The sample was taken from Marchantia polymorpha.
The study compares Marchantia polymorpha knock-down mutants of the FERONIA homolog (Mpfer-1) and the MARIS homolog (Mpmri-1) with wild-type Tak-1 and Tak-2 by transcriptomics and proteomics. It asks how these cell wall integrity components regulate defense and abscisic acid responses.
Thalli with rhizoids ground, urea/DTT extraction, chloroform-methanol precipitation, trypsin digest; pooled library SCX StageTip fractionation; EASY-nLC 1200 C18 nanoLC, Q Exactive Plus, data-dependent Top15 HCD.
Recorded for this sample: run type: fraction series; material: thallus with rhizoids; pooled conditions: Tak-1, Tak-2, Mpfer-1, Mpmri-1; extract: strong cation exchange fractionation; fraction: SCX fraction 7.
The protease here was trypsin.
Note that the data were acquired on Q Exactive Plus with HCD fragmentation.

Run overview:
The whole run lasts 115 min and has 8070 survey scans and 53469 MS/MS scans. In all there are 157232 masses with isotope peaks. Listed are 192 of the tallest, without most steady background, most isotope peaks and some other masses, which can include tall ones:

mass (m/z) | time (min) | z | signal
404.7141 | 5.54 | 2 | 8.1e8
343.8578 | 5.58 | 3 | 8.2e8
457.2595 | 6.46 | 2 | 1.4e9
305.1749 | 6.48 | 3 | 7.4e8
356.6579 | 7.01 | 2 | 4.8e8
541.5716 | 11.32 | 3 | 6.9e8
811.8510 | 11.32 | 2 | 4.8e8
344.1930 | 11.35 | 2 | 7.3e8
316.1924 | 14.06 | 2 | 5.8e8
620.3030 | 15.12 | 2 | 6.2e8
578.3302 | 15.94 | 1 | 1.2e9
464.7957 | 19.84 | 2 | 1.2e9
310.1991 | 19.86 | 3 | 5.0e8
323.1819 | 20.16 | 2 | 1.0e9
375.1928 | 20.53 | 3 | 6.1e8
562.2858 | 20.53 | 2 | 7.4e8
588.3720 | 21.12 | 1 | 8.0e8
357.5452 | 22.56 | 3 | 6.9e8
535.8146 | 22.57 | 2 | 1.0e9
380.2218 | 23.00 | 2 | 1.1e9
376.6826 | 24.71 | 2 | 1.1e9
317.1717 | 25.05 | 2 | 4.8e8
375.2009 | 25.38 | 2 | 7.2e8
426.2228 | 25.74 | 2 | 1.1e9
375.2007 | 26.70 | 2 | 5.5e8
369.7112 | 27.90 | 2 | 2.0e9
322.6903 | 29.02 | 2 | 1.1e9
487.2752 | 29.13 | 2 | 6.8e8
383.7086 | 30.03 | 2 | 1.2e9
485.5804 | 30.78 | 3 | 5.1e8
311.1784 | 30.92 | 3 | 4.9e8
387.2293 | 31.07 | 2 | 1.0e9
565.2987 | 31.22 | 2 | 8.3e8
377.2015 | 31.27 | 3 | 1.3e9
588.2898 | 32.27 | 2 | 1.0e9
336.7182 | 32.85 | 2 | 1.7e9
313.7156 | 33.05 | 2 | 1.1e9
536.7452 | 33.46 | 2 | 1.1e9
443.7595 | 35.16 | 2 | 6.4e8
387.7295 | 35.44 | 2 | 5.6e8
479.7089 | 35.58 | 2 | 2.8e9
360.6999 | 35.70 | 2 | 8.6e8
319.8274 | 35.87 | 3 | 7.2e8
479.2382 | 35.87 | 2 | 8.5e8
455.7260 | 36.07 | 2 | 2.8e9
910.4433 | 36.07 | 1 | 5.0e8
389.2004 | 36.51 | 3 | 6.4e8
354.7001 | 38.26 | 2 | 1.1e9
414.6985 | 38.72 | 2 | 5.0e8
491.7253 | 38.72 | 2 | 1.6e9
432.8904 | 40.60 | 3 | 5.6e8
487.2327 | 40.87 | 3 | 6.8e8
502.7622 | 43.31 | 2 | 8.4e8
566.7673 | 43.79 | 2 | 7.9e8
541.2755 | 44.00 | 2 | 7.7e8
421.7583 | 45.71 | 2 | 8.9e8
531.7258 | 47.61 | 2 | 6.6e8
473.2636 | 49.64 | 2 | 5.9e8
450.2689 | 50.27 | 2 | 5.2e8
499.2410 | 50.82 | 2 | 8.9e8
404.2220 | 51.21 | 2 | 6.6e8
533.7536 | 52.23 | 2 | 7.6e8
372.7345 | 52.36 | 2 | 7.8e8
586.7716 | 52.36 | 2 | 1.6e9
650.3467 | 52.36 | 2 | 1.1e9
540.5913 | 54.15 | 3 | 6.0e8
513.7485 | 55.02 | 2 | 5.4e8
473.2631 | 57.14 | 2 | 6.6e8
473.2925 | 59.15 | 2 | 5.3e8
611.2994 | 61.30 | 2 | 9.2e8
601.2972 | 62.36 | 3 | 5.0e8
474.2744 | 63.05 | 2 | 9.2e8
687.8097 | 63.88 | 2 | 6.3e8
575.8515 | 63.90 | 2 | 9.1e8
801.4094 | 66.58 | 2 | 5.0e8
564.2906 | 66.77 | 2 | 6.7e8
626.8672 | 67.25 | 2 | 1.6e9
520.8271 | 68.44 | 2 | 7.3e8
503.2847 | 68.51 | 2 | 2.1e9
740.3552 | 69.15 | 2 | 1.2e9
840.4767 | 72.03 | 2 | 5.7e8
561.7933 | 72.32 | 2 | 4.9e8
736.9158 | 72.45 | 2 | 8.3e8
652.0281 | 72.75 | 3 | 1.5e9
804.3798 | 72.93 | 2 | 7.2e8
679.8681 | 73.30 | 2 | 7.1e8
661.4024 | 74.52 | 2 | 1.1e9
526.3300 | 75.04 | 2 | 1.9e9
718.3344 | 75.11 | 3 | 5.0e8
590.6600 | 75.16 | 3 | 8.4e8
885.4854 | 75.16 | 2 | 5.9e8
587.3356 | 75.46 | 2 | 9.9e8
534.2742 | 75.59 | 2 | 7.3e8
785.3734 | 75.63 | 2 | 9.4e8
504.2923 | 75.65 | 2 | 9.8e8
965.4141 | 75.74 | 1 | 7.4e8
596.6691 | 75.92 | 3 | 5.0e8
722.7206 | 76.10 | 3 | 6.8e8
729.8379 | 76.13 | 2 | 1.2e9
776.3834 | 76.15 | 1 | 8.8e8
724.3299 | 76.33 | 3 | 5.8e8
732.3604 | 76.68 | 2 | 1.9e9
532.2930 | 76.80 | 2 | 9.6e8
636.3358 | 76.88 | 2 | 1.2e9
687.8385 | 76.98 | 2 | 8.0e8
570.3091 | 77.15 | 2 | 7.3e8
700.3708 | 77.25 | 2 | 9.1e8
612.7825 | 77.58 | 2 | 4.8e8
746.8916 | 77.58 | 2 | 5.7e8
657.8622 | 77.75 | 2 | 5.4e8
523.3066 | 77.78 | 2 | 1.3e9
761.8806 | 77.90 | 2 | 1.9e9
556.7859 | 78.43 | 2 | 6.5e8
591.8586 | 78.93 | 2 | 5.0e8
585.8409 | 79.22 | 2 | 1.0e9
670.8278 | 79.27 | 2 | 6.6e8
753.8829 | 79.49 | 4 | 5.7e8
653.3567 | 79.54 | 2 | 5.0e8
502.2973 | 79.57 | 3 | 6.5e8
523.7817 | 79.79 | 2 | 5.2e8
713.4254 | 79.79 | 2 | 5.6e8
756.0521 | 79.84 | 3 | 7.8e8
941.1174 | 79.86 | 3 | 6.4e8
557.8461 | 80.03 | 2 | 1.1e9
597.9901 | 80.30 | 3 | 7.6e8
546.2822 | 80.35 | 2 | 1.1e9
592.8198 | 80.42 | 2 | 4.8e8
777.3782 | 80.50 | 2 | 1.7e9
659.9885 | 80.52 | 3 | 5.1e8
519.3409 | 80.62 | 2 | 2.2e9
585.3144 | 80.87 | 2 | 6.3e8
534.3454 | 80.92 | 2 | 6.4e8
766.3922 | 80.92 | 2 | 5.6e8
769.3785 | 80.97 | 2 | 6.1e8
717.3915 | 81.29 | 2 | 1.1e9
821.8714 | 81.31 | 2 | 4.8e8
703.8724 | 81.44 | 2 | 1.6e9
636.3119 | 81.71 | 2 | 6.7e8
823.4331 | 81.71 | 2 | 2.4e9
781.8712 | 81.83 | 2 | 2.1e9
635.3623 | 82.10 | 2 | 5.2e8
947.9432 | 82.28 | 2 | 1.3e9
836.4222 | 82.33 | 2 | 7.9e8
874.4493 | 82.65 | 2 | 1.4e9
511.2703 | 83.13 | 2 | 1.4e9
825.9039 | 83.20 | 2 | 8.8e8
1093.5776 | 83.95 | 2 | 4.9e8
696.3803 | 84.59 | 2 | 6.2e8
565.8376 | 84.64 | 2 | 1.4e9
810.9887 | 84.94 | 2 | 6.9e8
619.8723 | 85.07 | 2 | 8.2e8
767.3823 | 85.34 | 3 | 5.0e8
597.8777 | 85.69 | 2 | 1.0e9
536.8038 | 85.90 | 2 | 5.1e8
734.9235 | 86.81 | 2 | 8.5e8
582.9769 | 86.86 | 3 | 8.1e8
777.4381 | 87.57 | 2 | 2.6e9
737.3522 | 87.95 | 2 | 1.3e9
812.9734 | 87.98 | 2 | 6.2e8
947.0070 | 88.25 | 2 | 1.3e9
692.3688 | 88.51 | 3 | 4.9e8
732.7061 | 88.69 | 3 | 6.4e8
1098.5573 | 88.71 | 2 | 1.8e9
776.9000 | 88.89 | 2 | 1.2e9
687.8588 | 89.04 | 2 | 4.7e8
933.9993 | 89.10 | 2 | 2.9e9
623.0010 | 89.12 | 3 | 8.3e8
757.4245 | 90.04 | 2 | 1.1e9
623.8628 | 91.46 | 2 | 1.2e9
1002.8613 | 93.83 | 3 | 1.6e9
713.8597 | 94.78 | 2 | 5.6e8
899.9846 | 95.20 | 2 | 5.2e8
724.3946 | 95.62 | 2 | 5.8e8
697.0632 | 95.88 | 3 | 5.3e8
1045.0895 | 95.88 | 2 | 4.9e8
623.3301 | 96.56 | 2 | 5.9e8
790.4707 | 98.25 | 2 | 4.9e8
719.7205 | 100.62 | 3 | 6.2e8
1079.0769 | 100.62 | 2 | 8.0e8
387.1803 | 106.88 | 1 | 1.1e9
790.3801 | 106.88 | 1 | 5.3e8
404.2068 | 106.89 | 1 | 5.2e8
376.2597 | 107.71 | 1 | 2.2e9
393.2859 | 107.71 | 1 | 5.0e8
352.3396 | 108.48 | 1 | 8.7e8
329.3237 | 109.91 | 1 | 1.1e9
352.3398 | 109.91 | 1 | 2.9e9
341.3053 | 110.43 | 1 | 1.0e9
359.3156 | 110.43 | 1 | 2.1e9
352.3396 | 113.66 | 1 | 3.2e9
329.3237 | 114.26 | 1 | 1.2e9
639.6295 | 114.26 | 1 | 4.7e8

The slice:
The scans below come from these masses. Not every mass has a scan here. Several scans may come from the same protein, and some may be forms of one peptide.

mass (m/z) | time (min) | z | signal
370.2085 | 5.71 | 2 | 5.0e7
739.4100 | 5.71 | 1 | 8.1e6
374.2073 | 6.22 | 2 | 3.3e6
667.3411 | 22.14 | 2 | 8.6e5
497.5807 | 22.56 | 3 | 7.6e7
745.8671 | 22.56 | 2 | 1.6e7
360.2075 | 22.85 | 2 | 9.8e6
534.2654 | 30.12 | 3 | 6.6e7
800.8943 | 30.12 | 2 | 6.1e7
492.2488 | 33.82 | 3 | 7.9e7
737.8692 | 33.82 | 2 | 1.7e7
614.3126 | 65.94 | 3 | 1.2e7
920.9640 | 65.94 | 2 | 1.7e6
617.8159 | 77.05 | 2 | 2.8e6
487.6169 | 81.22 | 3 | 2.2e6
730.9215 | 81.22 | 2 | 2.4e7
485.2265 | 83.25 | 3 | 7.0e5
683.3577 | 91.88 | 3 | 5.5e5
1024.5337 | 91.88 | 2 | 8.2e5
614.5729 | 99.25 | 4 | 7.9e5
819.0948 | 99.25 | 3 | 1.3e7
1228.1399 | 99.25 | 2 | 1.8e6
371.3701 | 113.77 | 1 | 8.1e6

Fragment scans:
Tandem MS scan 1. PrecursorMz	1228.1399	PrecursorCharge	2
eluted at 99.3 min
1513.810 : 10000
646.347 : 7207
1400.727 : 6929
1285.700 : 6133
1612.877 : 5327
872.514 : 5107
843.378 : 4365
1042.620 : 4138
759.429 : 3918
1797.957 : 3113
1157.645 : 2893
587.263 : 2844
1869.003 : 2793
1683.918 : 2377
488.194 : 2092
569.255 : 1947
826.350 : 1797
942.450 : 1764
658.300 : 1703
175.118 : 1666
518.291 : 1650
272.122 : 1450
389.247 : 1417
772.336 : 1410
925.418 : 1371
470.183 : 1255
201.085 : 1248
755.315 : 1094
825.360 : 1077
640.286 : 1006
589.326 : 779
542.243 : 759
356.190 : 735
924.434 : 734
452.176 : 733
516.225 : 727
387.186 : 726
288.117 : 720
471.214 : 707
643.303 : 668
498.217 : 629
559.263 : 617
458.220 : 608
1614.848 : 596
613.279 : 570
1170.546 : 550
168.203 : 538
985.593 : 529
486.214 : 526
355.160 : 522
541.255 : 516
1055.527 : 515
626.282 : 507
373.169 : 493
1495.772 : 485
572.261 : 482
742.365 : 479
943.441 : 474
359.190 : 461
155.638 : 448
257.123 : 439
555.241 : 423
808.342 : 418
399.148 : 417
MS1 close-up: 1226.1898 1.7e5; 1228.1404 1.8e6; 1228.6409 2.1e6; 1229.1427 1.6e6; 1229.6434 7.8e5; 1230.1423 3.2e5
Likeliest peptide: AEATDVANAVLDGADGILLGAETLR
How sure: high, 99%
Source protein: Pyruvate kinase (Mp_7g03280, A0AAF6BVP1)
Identified fragments: y1 (175.118), b2 (201.085), int ANA (257.123), b3 (272.122), int ATD (288.117), b4-H2O (355.160), int VANA (356.190), b4 (373.169), int ATDV (387.186), y3 (389.247), b5-H2O (470.183), b5 (488.194), y4 (518.291), b6-H2O (569.255), b6 (587.263), y5 (589.326), b7-H2O (640.286), y6 (646.347), b7 (658.300), b8-NH3 (755.315), y7 (759.429), b8 (772.336), b9-H2O (825.360), b9-NH3 (826.350), b9 (843.378), y8 (872.514), b10-H2O (924.434), b10-NH3 (925.418), b10 (942.450), y9 (985.593), y10 (1042.620), b11 (1055.527), y11 (1157.645), b12 (1170.546), y13 (1285.700), y14 (1400.727), y15 (1513.810), y16 (1612.877), y17 (1683.918), y18 (1797.957), y19 (1869.003)

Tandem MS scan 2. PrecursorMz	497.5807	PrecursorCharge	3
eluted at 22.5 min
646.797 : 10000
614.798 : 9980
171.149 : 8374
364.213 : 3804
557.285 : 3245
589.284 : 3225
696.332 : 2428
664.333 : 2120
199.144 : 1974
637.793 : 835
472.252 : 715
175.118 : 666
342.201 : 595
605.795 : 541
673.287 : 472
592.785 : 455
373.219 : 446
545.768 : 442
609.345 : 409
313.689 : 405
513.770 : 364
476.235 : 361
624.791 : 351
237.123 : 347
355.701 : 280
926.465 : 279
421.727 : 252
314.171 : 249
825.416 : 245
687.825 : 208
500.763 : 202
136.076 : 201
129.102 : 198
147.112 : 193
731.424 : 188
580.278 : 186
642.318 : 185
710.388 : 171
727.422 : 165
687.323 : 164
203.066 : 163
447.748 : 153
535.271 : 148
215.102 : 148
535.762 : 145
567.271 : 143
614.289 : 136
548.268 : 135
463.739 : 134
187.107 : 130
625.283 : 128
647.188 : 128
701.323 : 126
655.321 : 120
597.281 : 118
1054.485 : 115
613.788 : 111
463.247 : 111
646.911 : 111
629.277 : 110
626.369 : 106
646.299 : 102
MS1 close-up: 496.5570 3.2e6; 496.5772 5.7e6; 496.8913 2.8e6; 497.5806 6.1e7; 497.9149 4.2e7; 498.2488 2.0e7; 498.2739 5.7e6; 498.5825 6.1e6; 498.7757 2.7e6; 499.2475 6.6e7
Likeliest peptide: VVDSM(+15.99)TDTPRPTR
How sure: high, 99%
Source protein: Pyruvate kinase (Mp_7g03280, A0AAF6BVP1)
Identified fragments: a2 (171.149), y1 (175.118), int VD-CO (187.107), b2 (199.144), int DS (203.066), int VD (215.102), y5 2+ (313.689), b3 (314.171), y6-NH3 2+ (355.701), y6 2+ (364.213), y3 (373.219), y7 2+ (421.727), y8-H2O 2+ (463.247), y8-NH3 2+ (463.739), y8 2+ (472.252), y9-CH4SO 2+ (513.770), y9 2+ (545.768), y10-CH4SO 2+ (557.285), y10-H2O 2+ (580.278), y10 2+ (589.284), y5-NH3 (609.345), y11-CH4SO 2+ (614.798), y5 (626.369), y11-H2O 2+ (637.793), y11 2+ (646.797), y12-CH4SO 2+ (664.333), y12-H2O 2+ (687.323), y12-NH3 2+ (687.825), y12 2+ (696.332), y6-NH3 (710.388), y6 (727.422), y7-NH3 (825.416), y8-NH3 (926.465)

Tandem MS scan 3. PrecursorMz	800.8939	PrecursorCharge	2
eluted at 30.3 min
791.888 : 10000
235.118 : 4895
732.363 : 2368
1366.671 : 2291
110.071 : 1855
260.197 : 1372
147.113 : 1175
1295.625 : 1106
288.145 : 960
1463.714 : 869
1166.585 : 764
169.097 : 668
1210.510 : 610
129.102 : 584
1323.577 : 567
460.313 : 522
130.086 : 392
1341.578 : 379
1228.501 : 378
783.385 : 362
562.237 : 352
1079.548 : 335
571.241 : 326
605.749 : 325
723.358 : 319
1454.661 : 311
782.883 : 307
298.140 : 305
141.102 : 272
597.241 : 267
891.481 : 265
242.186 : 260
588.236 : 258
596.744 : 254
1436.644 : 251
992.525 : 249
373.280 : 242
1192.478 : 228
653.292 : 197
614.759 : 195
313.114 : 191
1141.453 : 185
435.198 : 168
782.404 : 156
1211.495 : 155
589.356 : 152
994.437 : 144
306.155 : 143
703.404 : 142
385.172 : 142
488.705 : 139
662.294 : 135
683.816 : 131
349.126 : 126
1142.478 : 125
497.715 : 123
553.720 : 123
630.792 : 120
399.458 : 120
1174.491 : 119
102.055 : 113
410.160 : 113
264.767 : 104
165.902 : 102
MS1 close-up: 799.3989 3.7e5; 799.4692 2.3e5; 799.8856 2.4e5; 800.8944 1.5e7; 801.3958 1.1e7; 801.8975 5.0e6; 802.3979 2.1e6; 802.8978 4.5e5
Likeliest peptide: HPAESSTSTNESILK
How sure: high, 99%
Source protein: Pyruvate kinase (Mp_7g03280, A0AAF6BVP1)
Identified fragments: immonium E (102.055), immonium H (110.071), y1-H2O (129.102), y1-NH3 (130.086), int PA-CO (141.102), y1 (147.113), int PA (169.097), b2 (235.118), y2-H2O (242.186), y2 (260.197), b3-H2O (288.145), int PAE (298.140), b3 (306.155), y3 (373.280), int PAES (385.172), b4 (435.198), y4 (460.313), b10-H2O 2+ (497.715), b11-H2O 2+ (562.237), b11 2+ (571.241), y5 (589.356), b12-H2O 2+ (605.749), b12 2+ (614.759), b13-H2O 2+ (662.294), y6 (703.404), y14-H2O 2+ (723.358), y14 2+ (732.363), precursor-H2O 2+ (791.888), y8 (891.481), y9 (992.525), b10-H2O (994.437), y10 (1079.548), y11 (1166.585), b12-H2O (1210.510), b12-NH3 (1211.495), b12 (1228.501), y12 (1295.625), b13-H2O (1323.577), b13 (1341.578), y13 (1366.671), b14-H2O (1436.644), b14 (1454.661), y14 (1463.714)

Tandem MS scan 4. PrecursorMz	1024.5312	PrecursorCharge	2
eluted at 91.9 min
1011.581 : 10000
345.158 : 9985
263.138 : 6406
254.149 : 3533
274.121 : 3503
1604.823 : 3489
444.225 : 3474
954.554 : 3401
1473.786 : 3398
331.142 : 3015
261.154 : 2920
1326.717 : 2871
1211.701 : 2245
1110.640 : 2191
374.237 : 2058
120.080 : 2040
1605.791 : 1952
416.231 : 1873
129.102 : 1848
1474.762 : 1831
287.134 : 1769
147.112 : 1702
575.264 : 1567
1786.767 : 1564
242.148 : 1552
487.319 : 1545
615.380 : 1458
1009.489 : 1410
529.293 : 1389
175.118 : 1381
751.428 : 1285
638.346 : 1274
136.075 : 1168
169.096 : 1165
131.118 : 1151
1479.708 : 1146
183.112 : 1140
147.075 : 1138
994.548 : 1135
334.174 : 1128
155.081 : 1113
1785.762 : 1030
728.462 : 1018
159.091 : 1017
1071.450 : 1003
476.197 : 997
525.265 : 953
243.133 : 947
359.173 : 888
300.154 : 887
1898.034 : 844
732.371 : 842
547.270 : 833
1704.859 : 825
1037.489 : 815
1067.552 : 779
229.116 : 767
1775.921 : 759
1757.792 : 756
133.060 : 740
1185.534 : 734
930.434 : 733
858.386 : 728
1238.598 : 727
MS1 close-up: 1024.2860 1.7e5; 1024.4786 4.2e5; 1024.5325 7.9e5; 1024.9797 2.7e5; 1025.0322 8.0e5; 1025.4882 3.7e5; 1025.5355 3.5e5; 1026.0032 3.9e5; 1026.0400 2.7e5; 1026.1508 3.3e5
Likeliest peptide: LC(+57.02)AVMFDTVGPELQIINK
How sure: high, 99%
Source protein: Pyruvate kinase (Mp_7g03280, A0AAF6BVP1)
Identified fragments: immonium F (120.080), y1-H2O (129.102), y1 (147.112), int GP (155.081), int LQ (242.148), int EL (243.133), int VGP (254.149), y2 (261.154), b2 (274.121), int C(+57.02)AV (331.142), b3 (345.158), y3 (374.237), a4 (416.231), b4 (444.225), y4 (487.319), a5 (547.270), b5 (575.264), y5 (615.380), y6 (728.462), y8 (954.554), y9-NH3 (994.548), y9 (1011.581), y10 (1110.640), y11 (1211.701), y12 (1326.717), y13 (1473.786), y14 (1604.823)

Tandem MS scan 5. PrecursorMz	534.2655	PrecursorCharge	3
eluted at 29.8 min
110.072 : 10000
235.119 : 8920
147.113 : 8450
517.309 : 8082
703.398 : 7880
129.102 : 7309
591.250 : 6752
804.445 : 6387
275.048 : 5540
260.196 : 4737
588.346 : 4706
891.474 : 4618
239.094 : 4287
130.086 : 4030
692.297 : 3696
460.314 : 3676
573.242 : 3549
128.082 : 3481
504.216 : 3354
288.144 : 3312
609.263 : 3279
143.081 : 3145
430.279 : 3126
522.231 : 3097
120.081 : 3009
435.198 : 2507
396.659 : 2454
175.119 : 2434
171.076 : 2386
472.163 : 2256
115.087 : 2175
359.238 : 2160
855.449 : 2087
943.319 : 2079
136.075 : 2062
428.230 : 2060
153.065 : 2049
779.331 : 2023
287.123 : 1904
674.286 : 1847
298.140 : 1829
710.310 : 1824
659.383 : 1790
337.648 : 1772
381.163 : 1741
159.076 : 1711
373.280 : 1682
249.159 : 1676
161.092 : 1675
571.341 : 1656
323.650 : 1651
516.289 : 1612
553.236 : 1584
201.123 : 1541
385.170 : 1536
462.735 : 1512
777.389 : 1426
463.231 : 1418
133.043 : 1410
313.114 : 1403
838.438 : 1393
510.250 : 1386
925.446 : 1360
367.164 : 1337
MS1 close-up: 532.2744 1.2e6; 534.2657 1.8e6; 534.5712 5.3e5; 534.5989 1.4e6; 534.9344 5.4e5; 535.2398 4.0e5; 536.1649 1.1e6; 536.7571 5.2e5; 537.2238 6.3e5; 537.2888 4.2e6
The same neutral mass as scan 3, at another charge. Recurring here: that scan's b2, b4, y1, y2, y3, y4, y6 and y8.
Likeliest peptide: HPAESSTSTNESILK
How sure: high, 99%
Source protein: Pyruvate kinase (Mp_7g03280, A0AAF6BVP1)
Identified fragments: immonium H (110.072), y1-H2O (129.102), y1-NH3 (130.086), y1 (147.113), int SI (201.123), b2 (235.119), y2 (260.196), b3-H2O (288.144), int PAE (298.140), y3 (373.280), int PAES (385.170), b4 (435.198), y4 (460.314), b5-H2O (504.216), b5 (522.231), y5-H2O (571.341), b6-H2O (591.250), b6 (609.263), b7-H2O (692.297), y6 (703.398), b7 (710.310), b8-H2O (779.331), y7 (804.445), y8 (891.474)

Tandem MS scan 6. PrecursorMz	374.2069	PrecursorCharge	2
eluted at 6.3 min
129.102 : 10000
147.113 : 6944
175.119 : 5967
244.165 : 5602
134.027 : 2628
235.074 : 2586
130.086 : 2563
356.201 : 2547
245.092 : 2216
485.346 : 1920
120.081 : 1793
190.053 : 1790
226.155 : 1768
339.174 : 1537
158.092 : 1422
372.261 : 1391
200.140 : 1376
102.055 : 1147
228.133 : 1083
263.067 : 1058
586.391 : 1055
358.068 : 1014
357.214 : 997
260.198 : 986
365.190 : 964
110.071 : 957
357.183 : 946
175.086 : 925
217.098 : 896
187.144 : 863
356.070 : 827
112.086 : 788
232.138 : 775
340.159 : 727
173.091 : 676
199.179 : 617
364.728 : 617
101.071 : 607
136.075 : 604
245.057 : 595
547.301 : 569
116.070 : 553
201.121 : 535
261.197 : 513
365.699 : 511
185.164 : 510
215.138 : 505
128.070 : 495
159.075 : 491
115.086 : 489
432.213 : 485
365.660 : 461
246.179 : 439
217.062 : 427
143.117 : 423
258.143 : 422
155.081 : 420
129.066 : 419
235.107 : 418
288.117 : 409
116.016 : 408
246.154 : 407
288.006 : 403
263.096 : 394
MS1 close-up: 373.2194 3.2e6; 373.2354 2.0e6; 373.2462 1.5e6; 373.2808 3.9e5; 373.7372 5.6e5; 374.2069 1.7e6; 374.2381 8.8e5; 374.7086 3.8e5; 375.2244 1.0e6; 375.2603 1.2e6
Likeliest peptide: ISGVM(+15.99)PK
How sure: low, 60%
Alternatives: anything else [low, 40%]
Source protein: non-specific serine/threonine protein kinase (MARPO_0077s0067, A0A2R6WLP2), if the peptide is right
Identified fragments: y1-H2O (129.102), y1-NH3 (130.086), y1 (147.113), b2 (201.121), y2-H2O (226.155), y2 (244.165), b3 (258.143), b4 (357.214), precursor-NH3 2+ (365.699), y5 (547.301)

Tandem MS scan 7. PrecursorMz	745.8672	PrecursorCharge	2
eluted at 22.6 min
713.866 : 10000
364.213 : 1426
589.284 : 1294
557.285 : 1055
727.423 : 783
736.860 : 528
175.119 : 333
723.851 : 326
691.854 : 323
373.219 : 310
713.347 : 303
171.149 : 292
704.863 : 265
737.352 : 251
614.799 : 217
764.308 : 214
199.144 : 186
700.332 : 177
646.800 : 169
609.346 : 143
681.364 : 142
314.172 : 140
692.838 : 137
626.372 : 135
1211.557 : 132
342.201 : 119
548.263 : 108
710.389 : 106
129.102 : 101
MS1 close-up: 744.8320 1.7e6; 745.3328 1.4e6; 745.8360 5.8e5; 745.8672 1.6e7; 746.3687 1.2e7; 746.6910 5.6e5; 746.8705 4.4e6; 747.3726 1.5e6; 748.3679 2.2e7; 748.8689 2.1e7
The same neutral mass as scan 2, in a different charge state and at about the same time. The peaks in common include that scan's b3, y1, y3, y5, y6, y6 2+, y10 2+ and y11 2+.
Likeliest peptide: VVDSM(+15.99)TDTPRPTR
How sure: high, 99%
Source protein: Pyruvate kinase (Mp_7g03280, A0AAF6BVP1)
Identified fragments: a2 (171.149), y1 (175.119), b2 (199.144), b3 (314.172), y6 2+ (364.213), y3 (373.219), y10-CH4SO 2+ (557.285), y10 2+ (589.284), y5-NH3 (609.346), y11-CH4SO 2+ (614.799), y5 (626.372), y11 2+ (646.800), y6-NH3 (710.389), precursor-CH4SO 2+ (713.866), y6 (727.423), precursor-H2O 2+ (736.860), precursor-NH3 2+ (737.352), b7 (764.308)

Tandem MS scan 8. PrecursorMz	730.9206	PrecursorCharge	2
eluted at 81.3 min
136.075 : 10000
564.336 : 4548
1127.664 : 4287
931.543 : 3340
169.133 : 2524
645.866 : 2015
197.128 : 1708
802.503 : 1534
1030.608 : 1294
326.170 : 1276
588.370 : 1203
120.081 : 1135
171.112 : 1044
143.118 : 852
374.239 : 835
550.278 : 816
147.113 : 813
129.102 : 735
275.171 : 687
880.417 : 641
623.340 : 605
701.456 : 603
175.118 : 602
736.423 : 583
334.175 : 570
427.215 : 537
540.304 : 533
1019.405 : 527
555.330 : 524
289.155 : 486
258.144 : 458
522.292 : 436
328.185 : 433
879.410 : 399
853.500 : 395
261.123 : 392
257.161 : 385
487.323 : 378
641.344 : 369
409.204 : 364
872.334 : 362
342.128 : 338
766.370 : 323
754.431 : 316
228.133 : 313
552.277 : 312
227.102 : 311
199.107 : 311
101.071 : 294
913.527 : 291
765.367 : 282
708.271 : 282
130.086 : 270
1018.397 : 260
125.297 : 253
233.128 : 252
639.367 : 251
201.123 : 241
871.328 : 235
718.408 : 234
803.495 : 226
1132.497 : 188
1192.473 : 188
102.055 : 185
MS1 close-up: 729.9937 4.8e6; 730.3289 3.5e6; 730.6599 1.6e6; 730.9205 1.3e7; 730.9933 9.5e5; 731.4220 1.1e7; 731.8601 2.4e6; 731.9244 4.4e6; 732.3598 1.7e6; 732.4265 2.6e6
Likeliest peptide: GLYPVETITIVQK
How sure: high, 99%
Source protein: Pyruvate kinase (Mp_7g03280, A0AAF6BVP1)
Identified fragments: immonium Q (101.071), immonium E (102.055), y1-H2O (129.102), y1-NH3 (130.086), immonium Y (136.075), a2 (143.118), y1 (147.113), int PV-CO (169.133), b2 (171.112), int PV (197.128), int VQ (228.133), int YP-CO (233.128), y2-H2O (257.161), y2-NH3 (258.144), int YP (261.123), y2 (275.171), int PVE (326.170), b3 (334.175), y3 (374.239), int PVET (427.215), y4 (487.323), int PVETI (540.304), y10-H2O 2+ (555.330), y10 2+ (564.336), y5 (588.370), int PVETIT (641.344), y11 2+ (645.866), y6 (701.456), y7 (802.503), y8-H2O (913.527), y8 (931.543), y9 (1030.608), y10 (1127.664)

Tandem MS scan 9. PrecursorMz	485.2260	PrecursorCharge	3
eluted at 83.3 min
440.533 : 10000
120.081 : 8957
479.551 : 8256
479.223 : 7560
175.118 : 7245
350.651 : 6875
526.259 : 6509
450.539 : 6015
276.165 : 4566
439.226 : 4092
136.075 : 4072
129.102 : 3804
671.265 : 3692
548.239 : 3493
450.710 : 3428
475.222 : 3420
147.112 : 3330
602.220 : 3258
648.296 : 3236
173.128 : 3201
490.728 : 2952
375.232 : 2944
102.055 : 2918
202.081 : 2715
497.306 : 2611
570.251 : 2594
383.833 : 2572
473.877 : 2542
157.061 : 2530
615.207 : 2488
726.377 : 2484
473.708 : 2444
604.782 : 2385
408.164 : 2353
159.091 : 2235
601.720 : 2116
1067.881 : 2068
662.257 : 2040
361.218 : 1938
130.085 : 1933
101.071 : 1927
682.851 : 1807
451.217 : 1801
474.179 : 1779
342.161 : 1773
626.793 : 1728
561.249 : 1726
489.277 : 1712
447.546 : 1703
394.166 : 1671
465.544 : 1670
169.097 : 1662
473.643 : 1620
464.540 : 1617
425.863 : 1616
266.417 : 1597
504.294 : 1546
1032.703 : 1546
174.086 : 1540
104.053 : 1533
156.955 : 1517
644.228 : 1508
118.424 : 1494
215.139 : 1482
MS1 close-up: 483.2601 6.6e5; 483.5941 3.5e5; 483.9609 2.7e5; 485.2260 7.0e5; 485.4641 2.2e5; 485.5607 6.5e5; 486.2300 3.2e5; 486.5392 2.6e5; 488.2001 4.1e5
Likeliest peptide: NSIDFISLSYTR and a calcium ion in place of two protons (+37.947 Da), position not fixed by the fragments
How sure: fairly high, 90%
Source protein: Pyruvate kinase (Mp_7g03280, A0AAF6BVP1)
Identified fragments: immonium F (120.081), immonium Y (136.075), a2 (174.086), y1 (175.118), b2 (202.081), y2 (276.165), y3 (439.226), int SLSY (451.217), precursor-H2O 3+ (479.223), precursor-NH3 3+ (479.551), y4 (526.259), y9-H2O 2+ (561.249), y9 2+ (570.251), b5 (615.207), y10 2+ (626.793), y6 (726.377)

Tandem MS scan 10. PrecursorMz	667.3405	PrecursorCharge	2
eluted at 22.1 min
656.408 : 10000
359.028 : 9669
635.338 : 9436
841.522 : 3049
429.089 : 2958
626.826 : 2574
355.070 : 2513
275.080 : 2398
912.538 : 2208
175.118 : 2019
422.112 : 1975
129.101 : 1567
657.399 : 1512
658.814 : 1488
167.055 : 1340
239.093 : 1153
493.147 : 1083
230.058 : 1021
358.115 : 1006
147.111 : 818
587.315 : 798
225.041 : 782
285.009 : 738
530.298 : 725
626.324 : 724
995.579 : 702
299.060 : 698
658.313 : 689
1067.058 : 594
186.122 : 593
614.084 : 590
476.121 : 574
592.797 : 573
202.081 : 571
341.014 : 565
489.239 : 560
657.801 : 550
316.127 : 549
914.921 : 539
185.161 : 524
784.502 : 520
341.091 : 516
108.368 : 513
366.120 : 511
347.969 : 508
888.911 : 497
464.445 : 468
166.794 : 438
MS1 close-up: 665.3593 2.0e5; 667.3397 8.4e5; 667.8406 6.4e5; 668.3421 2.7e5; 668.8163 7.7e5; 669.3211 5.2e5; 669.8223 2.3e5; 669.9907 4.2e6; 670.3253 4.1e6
Likeliest peptide: C(+57.02)NM(+15.99)AGKPAIVTR
How sure: high, 99%
Source protein: Pyruvate kinase (Mp_7g03280, A0AAF6BVP1)
Identified fragments: y1 (175.118), b2 (275.080), b3-CH4SO (358.115), b3 (422.112), b4-NH3 (476.121), b4 (493.147), y10 2+ (530.298), y11 2+ (587.315), precursor-CH4SO 2+ (635.338), y6 (656.408), precursor-NH3 2+ (658.814), y7 (784.502), y8 (841.522), y9 (912.538)

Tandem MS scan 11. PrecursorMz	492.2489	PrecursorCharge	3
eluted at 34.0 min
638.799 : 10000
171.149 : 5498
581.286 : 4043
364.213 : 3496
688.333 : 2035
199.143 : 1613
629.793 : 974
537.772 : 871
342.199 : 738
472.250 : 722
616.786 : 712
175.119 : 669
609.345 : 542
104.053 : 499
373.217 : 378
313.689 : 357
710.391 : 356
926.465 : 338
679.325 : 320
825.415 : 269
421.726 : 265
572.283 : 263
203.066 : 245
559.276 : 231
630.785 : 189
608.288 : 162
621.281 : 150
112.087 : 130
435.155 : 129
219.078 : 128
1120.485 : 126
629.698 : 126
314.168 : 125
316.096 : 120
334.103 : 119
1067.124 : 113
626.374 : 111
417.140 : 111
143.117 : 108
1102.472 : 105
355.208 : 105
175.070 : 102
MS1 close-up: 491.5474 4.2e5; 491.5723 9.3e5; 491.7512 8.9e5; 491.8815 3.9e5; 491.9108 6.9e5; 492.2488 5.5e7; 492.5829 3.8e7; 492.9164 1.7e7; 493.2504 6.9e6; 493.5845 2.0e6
Relative to scan 7, the neutral mass is about 15.99 Da lighter. The peaks in common include scan 7's b2, b3, y1, y3, y5 and y6 2+. Moved by the same mass, divided by the ion's charge: that scan's y10 2+ to 581.286, y11 2+ to 638.799.
Likeliest peptide: VVDSMTDTPRPTR
How sure: high, 99%
Source protein: Pyruvate kinase (Mp_7g03280, A0AAF6BVP1)
Identified fragments: immonium M (104.053), immonium R-NH3 (112.087), a2 (171.149), int DS-CO (175.070), y1 (175.119), b2 (199.143), int DS (203.066), int SM (219.078), y5 2+ (313.689), b3 (314.168), int DSM-H2O (316.096), int DSM (334.103), y3-H2O (355.208), y6 2+ (364.213), y3 (373.217), y7 2+ (421.726), int DSMT (435.155), y8 2+ (472.250), y9 2+ (537.772), y10-H2O 2+ (572.283), y10 2+ (581.286), y5-NH3 (609.345), y5 (626.374), y11-H2O 2+ (629.793), y11 2+ (638.799), y12-H2O 2+ (679.325), y12 2+ (688.333), y6-NH3 (710.391), y7-NH3 (825.415), y8-NH3 (926.465)

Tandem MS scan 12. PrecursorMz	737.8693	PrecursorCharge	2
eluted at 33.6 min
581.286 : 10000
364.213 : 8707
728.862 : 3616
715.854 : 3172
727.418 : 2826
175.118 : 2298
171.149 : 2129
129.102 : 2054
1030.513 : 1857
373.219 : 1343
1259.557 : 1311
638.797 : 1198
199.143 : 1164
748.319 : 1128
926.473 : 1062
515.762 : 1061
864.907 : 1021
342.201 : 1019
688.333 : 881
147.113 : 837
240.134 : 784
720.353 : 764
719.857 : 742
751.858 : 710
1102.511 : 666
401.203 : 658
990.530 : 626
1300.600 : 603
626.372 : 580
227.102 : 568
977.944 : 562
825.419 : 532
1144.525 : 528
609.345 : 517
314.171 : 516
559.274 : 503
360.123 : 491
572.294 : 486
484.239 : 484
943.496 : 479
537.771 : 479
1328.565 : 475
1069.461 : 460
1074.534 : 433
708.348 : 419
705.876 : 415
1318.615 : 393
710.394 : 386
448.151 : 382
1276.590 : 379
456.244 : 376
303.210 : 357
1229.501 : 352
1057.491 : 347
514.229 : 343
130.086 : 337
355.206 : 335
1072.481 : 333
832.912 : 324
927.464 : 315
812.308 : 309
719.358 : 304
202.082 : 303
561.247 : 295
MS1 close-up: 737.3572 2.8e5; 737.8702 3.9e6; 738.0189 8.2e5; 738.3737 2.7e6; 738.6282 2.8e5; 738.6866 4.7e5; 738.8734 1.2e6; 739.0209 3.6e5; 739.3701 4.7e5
Same neutral mass as scan 11, in a different charge state and at about the same time. Shared peaks include scan 11's y1, y3, y5, y6 2+, y9 2+, y10 2+, y11 2+ and y12 2+.
Likeliest peptide: VVDSMTDTPRPTR
How sure: high, 99%
Source protein: Pyruvate kinase (Mp_7g03280, A0AAF6BVP1)
Identified fragments: a2 (171.149), y1 (175.118), b2 (199.143), b3 (314.171), y3-H2O (355.206), y6 2+ (364.213), y3 (373.219), b4 (401.203), b5-H2O (514.229), y9 2+ (537.771), y10 2+ (581.286), y5-NH3 (609.345), y5 (626.372), y11 2+ (638.797), y12 2+ (688.333), y6-NH3 (710.394), y6 (727.418), precursor-H2O 2+ (728.862), b7 (748.319), y7-NH3 (825.419), y8-NH3 (926.473), y8 (943.496), y9 (1074.534), b10 (1102.511), y11-NH3 (1259.557), y11 (1276.590)

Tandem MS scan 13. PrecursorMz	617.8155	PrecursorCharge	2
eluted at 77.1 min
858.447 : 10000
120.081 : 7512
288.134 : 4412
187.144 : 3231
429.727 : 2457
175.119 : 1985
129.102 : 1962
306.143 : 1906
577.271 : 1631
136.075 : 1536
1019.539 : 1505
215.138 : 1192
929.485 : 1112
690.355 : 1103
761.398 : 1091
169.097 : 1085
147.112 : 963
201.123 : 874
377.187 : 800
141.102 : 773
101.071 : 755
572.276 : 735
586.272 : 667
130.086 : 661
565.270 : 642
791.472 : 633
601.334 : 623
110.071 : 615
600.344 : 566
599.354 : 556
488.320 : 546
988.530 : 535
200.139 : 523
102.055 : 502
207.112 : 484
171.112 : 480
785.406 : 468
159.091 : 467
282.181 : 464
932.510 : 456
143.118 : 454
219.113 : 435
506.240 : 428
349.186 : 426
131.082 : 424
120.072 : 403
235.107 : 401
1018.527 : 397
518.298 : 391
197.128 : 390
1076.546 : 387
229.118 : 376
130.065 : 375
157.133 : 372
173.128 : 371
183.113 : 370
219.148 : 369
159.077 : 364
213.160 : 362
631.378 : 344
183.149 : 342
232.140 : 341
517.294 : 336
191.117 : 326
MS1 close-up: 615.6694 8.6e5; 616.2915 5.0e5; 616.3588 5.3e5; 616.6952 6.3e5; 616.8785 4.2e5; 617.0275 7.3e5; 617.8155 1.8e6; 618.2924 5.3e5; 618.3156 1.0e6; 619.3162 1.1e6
Likeliest peptide: ASFAPALAEAMR
How sure: high, 99%
Source protein: CID domain-containing protein (AXG93_509s1030, A0A176WAM3)
Identified fragments: immonium E (102.055), immonium F (120.081), a2 (131.082), int AP-CO (141.102), b2 (159.077), int AP (169.097), y1 (175.119), int FA-CO (191.117), int SF-CO (207.112), int FA (219.113), int SF (235.107), int PAL (282.181), b3-H2O (288.134), b3 (306.143), a4 (349.186), b4 (377.187), y8 2+ (429.727), y4 (506.240), y5 (577.271), y6 (690.355), y7 (761.398), b9 (858.447), b10 (929.485), y10 (1076.546)

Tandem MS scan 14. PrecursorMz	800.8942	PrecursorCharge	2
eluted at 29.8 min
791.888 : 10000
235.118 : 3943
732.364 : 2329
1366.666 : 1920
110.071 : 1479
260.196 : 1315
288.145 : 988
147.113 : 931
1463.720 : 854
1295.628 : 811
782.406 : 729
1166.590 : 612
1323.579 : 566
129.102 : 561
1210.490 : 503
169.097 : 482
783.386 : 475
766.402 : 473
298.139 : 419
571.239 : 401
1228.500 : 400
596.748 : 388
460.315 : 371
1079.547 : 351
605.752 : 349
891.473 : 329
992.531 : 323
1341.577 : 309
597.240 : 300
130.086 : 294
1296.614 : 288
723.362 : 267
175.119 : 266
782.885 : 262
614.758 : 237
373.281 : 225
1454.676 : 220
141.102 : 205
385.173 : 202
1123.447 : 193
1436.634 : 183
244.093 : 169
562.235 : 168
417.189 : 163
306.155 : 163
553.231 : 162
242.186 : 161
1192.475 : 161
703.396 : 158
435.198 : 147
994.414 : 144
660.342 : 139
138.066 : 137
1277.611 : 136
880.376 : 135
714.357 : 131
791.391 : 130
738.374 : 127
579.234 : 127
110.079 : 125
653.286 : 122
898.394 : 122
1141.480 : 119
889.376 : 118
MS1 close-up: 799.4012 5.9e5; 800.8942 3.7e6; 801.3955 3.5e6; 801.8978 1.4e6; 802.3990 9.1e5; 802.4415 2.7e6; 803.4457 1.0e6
Same precursor as scan 3. The peaks in common include that scan's y8, y9, y10, y11, y12, y13, y14 and y14 2+.
Likeliest peptide: HPAESSTSTNESILK
How sure: high, 99%
Source protein: Pyruvate kinase (Mp_7g03280, A0AAF6BVP1)
Identified fragments: immonium H (110.071), y1-H2O (129.102), y1-NH3 (130.086), int PA-CO (141.102), y1 (147.113), int PA (169.097), b2 (235.118), y2-H2O (242.186), int NE (244.093), y2 (260.196), b3-H2O (288.145), int PAE (298.139), b3 (306.155), y3 (373.281), int PAES (385.173), b4-H2O (417.189), b4 (435.198), y4 (460.315), b11-H2O 2+ (562.235), b11 2+ (571.239), b12-H2O 2+ (605.752), b12 2+ (614.758), y6 (703.396), y14-H2O 2+ (723.362), y14 2+ (732.364), precursor-H2O 2+ (791.888), b9-H2O (880.376), y8 (891.473), b9 (898.394), y9 (992.531), b10-H2O (994.414), y10 (1079.547), b11 (1141.480), y11 (1166.590), b12-H2O (1210.490), b12 (1228.500), y12-H2O (1277.611), y12 (1295.628), b13-H2O (1323.579), b13 (1341.577), y13 (1366.666), b14 (1454.676), y14 (1463.720)

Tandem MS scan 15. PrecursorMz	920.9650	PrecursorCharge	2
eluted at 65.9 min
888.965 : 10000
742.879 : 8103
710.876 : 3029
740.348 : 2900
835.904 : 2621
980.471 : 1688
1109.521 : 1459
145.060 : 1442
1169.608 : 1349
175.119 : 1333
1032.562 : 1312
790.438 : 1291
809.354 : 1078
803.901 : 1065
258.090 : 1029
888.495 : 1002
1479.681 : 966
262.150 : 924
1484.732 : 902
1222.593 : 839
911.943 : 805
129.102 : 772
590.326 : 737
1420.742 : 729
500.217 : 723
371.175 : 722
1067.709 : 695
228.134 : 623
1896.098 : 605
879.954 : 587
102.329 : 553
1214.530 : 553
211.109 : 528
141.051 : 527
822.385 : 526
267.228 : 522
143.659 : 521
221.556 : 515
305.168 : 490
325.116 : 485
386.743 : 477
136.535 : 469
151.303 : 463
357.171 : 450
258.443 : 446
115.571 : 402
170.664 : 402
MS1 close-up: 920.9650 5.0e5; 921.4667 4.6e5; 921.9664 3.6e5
Likeliest peptide: AVGEPM(+15.99)AHLESIASSAVR
How sure: fairly high, 90%
Source protein: Pyruvate kinase (Mp_7g03280, A0AAF6BVP1)
Identified fragments: y1 (175.119), b3 (228.134), b4 (357.171), y6 (590.326), y14-CH4SO 2+ (710.876), y14 2+ (742.879), y8 (790.438), b8 (809.354), y16 2+ (835.904), precursor-CH4SO 2+ (888.965), precursor-H2O 2+ (911.943), y10 (1032.562), y11 (1169.608), y14-CH4SO (1420.742), y14 (1484.732)

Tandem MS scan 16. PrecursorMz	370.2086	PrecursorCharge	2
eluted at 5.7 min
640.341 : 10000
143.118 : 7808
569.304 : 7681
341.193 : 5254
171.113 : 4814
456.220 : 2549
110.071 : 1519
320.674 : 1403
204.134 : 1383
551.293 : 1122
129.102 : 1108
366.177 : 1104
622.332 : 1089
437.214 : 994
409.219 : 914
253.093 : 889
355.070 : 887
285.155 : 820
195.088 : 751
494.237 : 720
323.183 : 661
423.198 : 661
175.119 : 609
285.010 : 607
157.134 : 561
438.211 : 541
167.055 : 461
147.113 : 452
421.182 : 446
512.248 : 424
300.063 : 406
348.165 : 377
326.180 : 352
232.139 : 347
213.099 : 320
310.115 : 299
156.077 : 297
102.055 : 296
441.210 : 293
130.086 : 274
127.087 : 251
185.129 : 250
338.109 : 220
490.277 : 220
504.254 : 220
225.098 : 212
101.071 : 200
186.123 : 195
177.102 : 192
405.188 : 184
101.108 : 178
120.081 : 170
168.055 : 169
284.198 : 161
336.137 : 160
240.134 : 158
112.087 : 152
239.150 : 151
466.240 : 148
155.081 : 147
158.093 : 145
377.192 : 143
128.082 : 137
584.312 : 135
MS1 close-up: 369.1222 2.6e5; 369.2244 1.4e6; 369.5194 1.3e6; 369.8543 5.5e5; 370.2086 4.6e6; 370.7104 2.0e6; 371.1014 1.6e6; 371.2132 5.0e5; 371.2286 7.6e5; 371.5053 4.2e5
Likeliest peptide: VALDHGK
How sure: high, 99%
Source protein: Pyruvate kinase (Mp_7g03280, A0AAF6BVP1)
Identified fragments: immonium K (101.108), immonium H (110.071), y1-H2O (129.102), y1-NH3 (130.086), a2 (143.118), y1 (147.113), int AL-CO (157.134), b2 (171.113), int AL (185.129), y2-H2O (186.123), int HG (195.088), y2 (204.134), int DH-CO (225.098), int DH (253.093), b3 (284.198), y5 2+ (285.155), int DHG (310.115), y6 2+ (320.674), y3-H2O (323.183), y3 (341.193), int LDH (366.177), int LDHG (423.198), int ALDH (437.214), y4-H2O (438.211), y4 (456.220), y5-H2O (551.293), y5 (569.304), y6-H2O (622.332), y6 (640.341)

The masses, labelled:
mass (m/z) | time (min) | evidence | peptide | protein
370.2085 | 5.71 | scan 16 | VALDHGK | Pyruvate kinase (A0AAF6BVP1)
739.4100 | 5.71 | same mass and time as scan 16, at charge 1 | VALDHGK | Pyruvate kinase (A0AAF6BVP1)
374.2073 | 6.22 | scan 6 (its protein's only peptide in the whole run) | ISGVM(+15.99)PK (uncertain) | non-specific serine/threonine protein kinase (A0A2R6WLP2), if the peptide is right (rests on one peptide)
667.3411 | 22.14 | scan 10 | C(+57.02)NM(+15.99)AGKPAIVTR | Pyruvate kinase (A0AAF6BVP1)
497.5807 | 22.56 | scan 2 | VVDSM(+15.99)TDTPRPTR | Pyruvate kinase (A0AAF6BVP1)
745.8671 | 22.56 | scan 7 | VVDSM(+15.99)TDTPRPTR | Pyruvate kinase (A0AAF6BVP1)
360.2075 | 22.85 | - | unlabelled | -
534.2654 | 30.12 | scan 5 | HPAESSTSTNESILK | Pyruvate kinase (A0AAF6BVP1)
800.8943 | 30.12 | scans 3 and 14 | HPAESSTSTNESILK | Pyruvate kinase (A0AAF6BVP1)
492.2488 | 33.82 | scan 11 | VVDSMTDTPRPTR | Pyruvate kinase (A0AAF6BVP1)
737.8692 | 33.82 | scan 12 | VVDSMTDTPRPTR | Pyruvate kinase (A0AAF6BVP1)
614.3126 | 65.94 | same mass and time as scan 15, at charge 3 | AVGEPM(+15.99)AHLESIASSAVR | Pyruvate kinase (A0AAF6BVP1)
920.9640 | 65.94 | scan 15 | AVGEPM(+15.99)AHLESIASSAVR | Pyruvate kinase (A0AAF6BVP1)
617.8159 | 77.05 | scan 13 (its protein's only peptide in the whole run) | ASFAPALAEAMR | CID domain-containing protein (A0A176WAM3) (rests on one peptide)
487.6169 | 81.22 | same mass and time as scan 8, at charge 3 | GLYPVETITIVQK | Pyruvate kinase (A0AAF6BVP1)
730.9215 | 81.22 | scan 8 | GLYPVETITIVQK | Pyruvate kinase (A0AAF6BVP1)
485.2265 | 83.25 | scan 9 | NSIDFISLSYTR with a calcium ion in place of two protons (+37.947 Da) (unlocalised) | Pyruvate kinase (A0AAF6BVP1)
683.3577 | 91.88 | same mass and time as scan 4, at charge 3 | LC(+57.02)AVMFDTVGPELQIINK | Pyruvate kinase (A0AAF6BVP1)
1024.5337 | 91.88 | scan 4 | LC(+57.02)AVMFDTVGPELQIINK | Pyruvate kinase (A0AAF6BVP1)
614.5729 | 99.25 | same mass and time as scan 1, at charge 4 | AEATDVANAVLDGADGILLGAETLR | Pyruvate kinase (A0AAF6BVP1)
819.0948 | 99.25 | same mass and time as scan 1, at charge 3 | AEATDVANAVLDGADGILLGAETLR | Pyruvate kinase (A0AAF6BVP1)
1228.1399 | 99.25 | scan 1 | AEATDVANAVLDGADGILLGAETLR | Pyruvate kinase (A0AAF6BVP1)
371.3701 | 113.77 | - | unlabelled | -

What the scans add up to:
- Scans 1, 2, 3, 4, 5, 7, 8, 9, 10, 11, 12, 14, 15 and 16: 9 peptides of Pyruvate kinase (Mp_7g03280, A0AAF6BVP1). These scans cover residues 135-152, 268-279, 352-414, 435-452 and 525-546 of its 577 residues.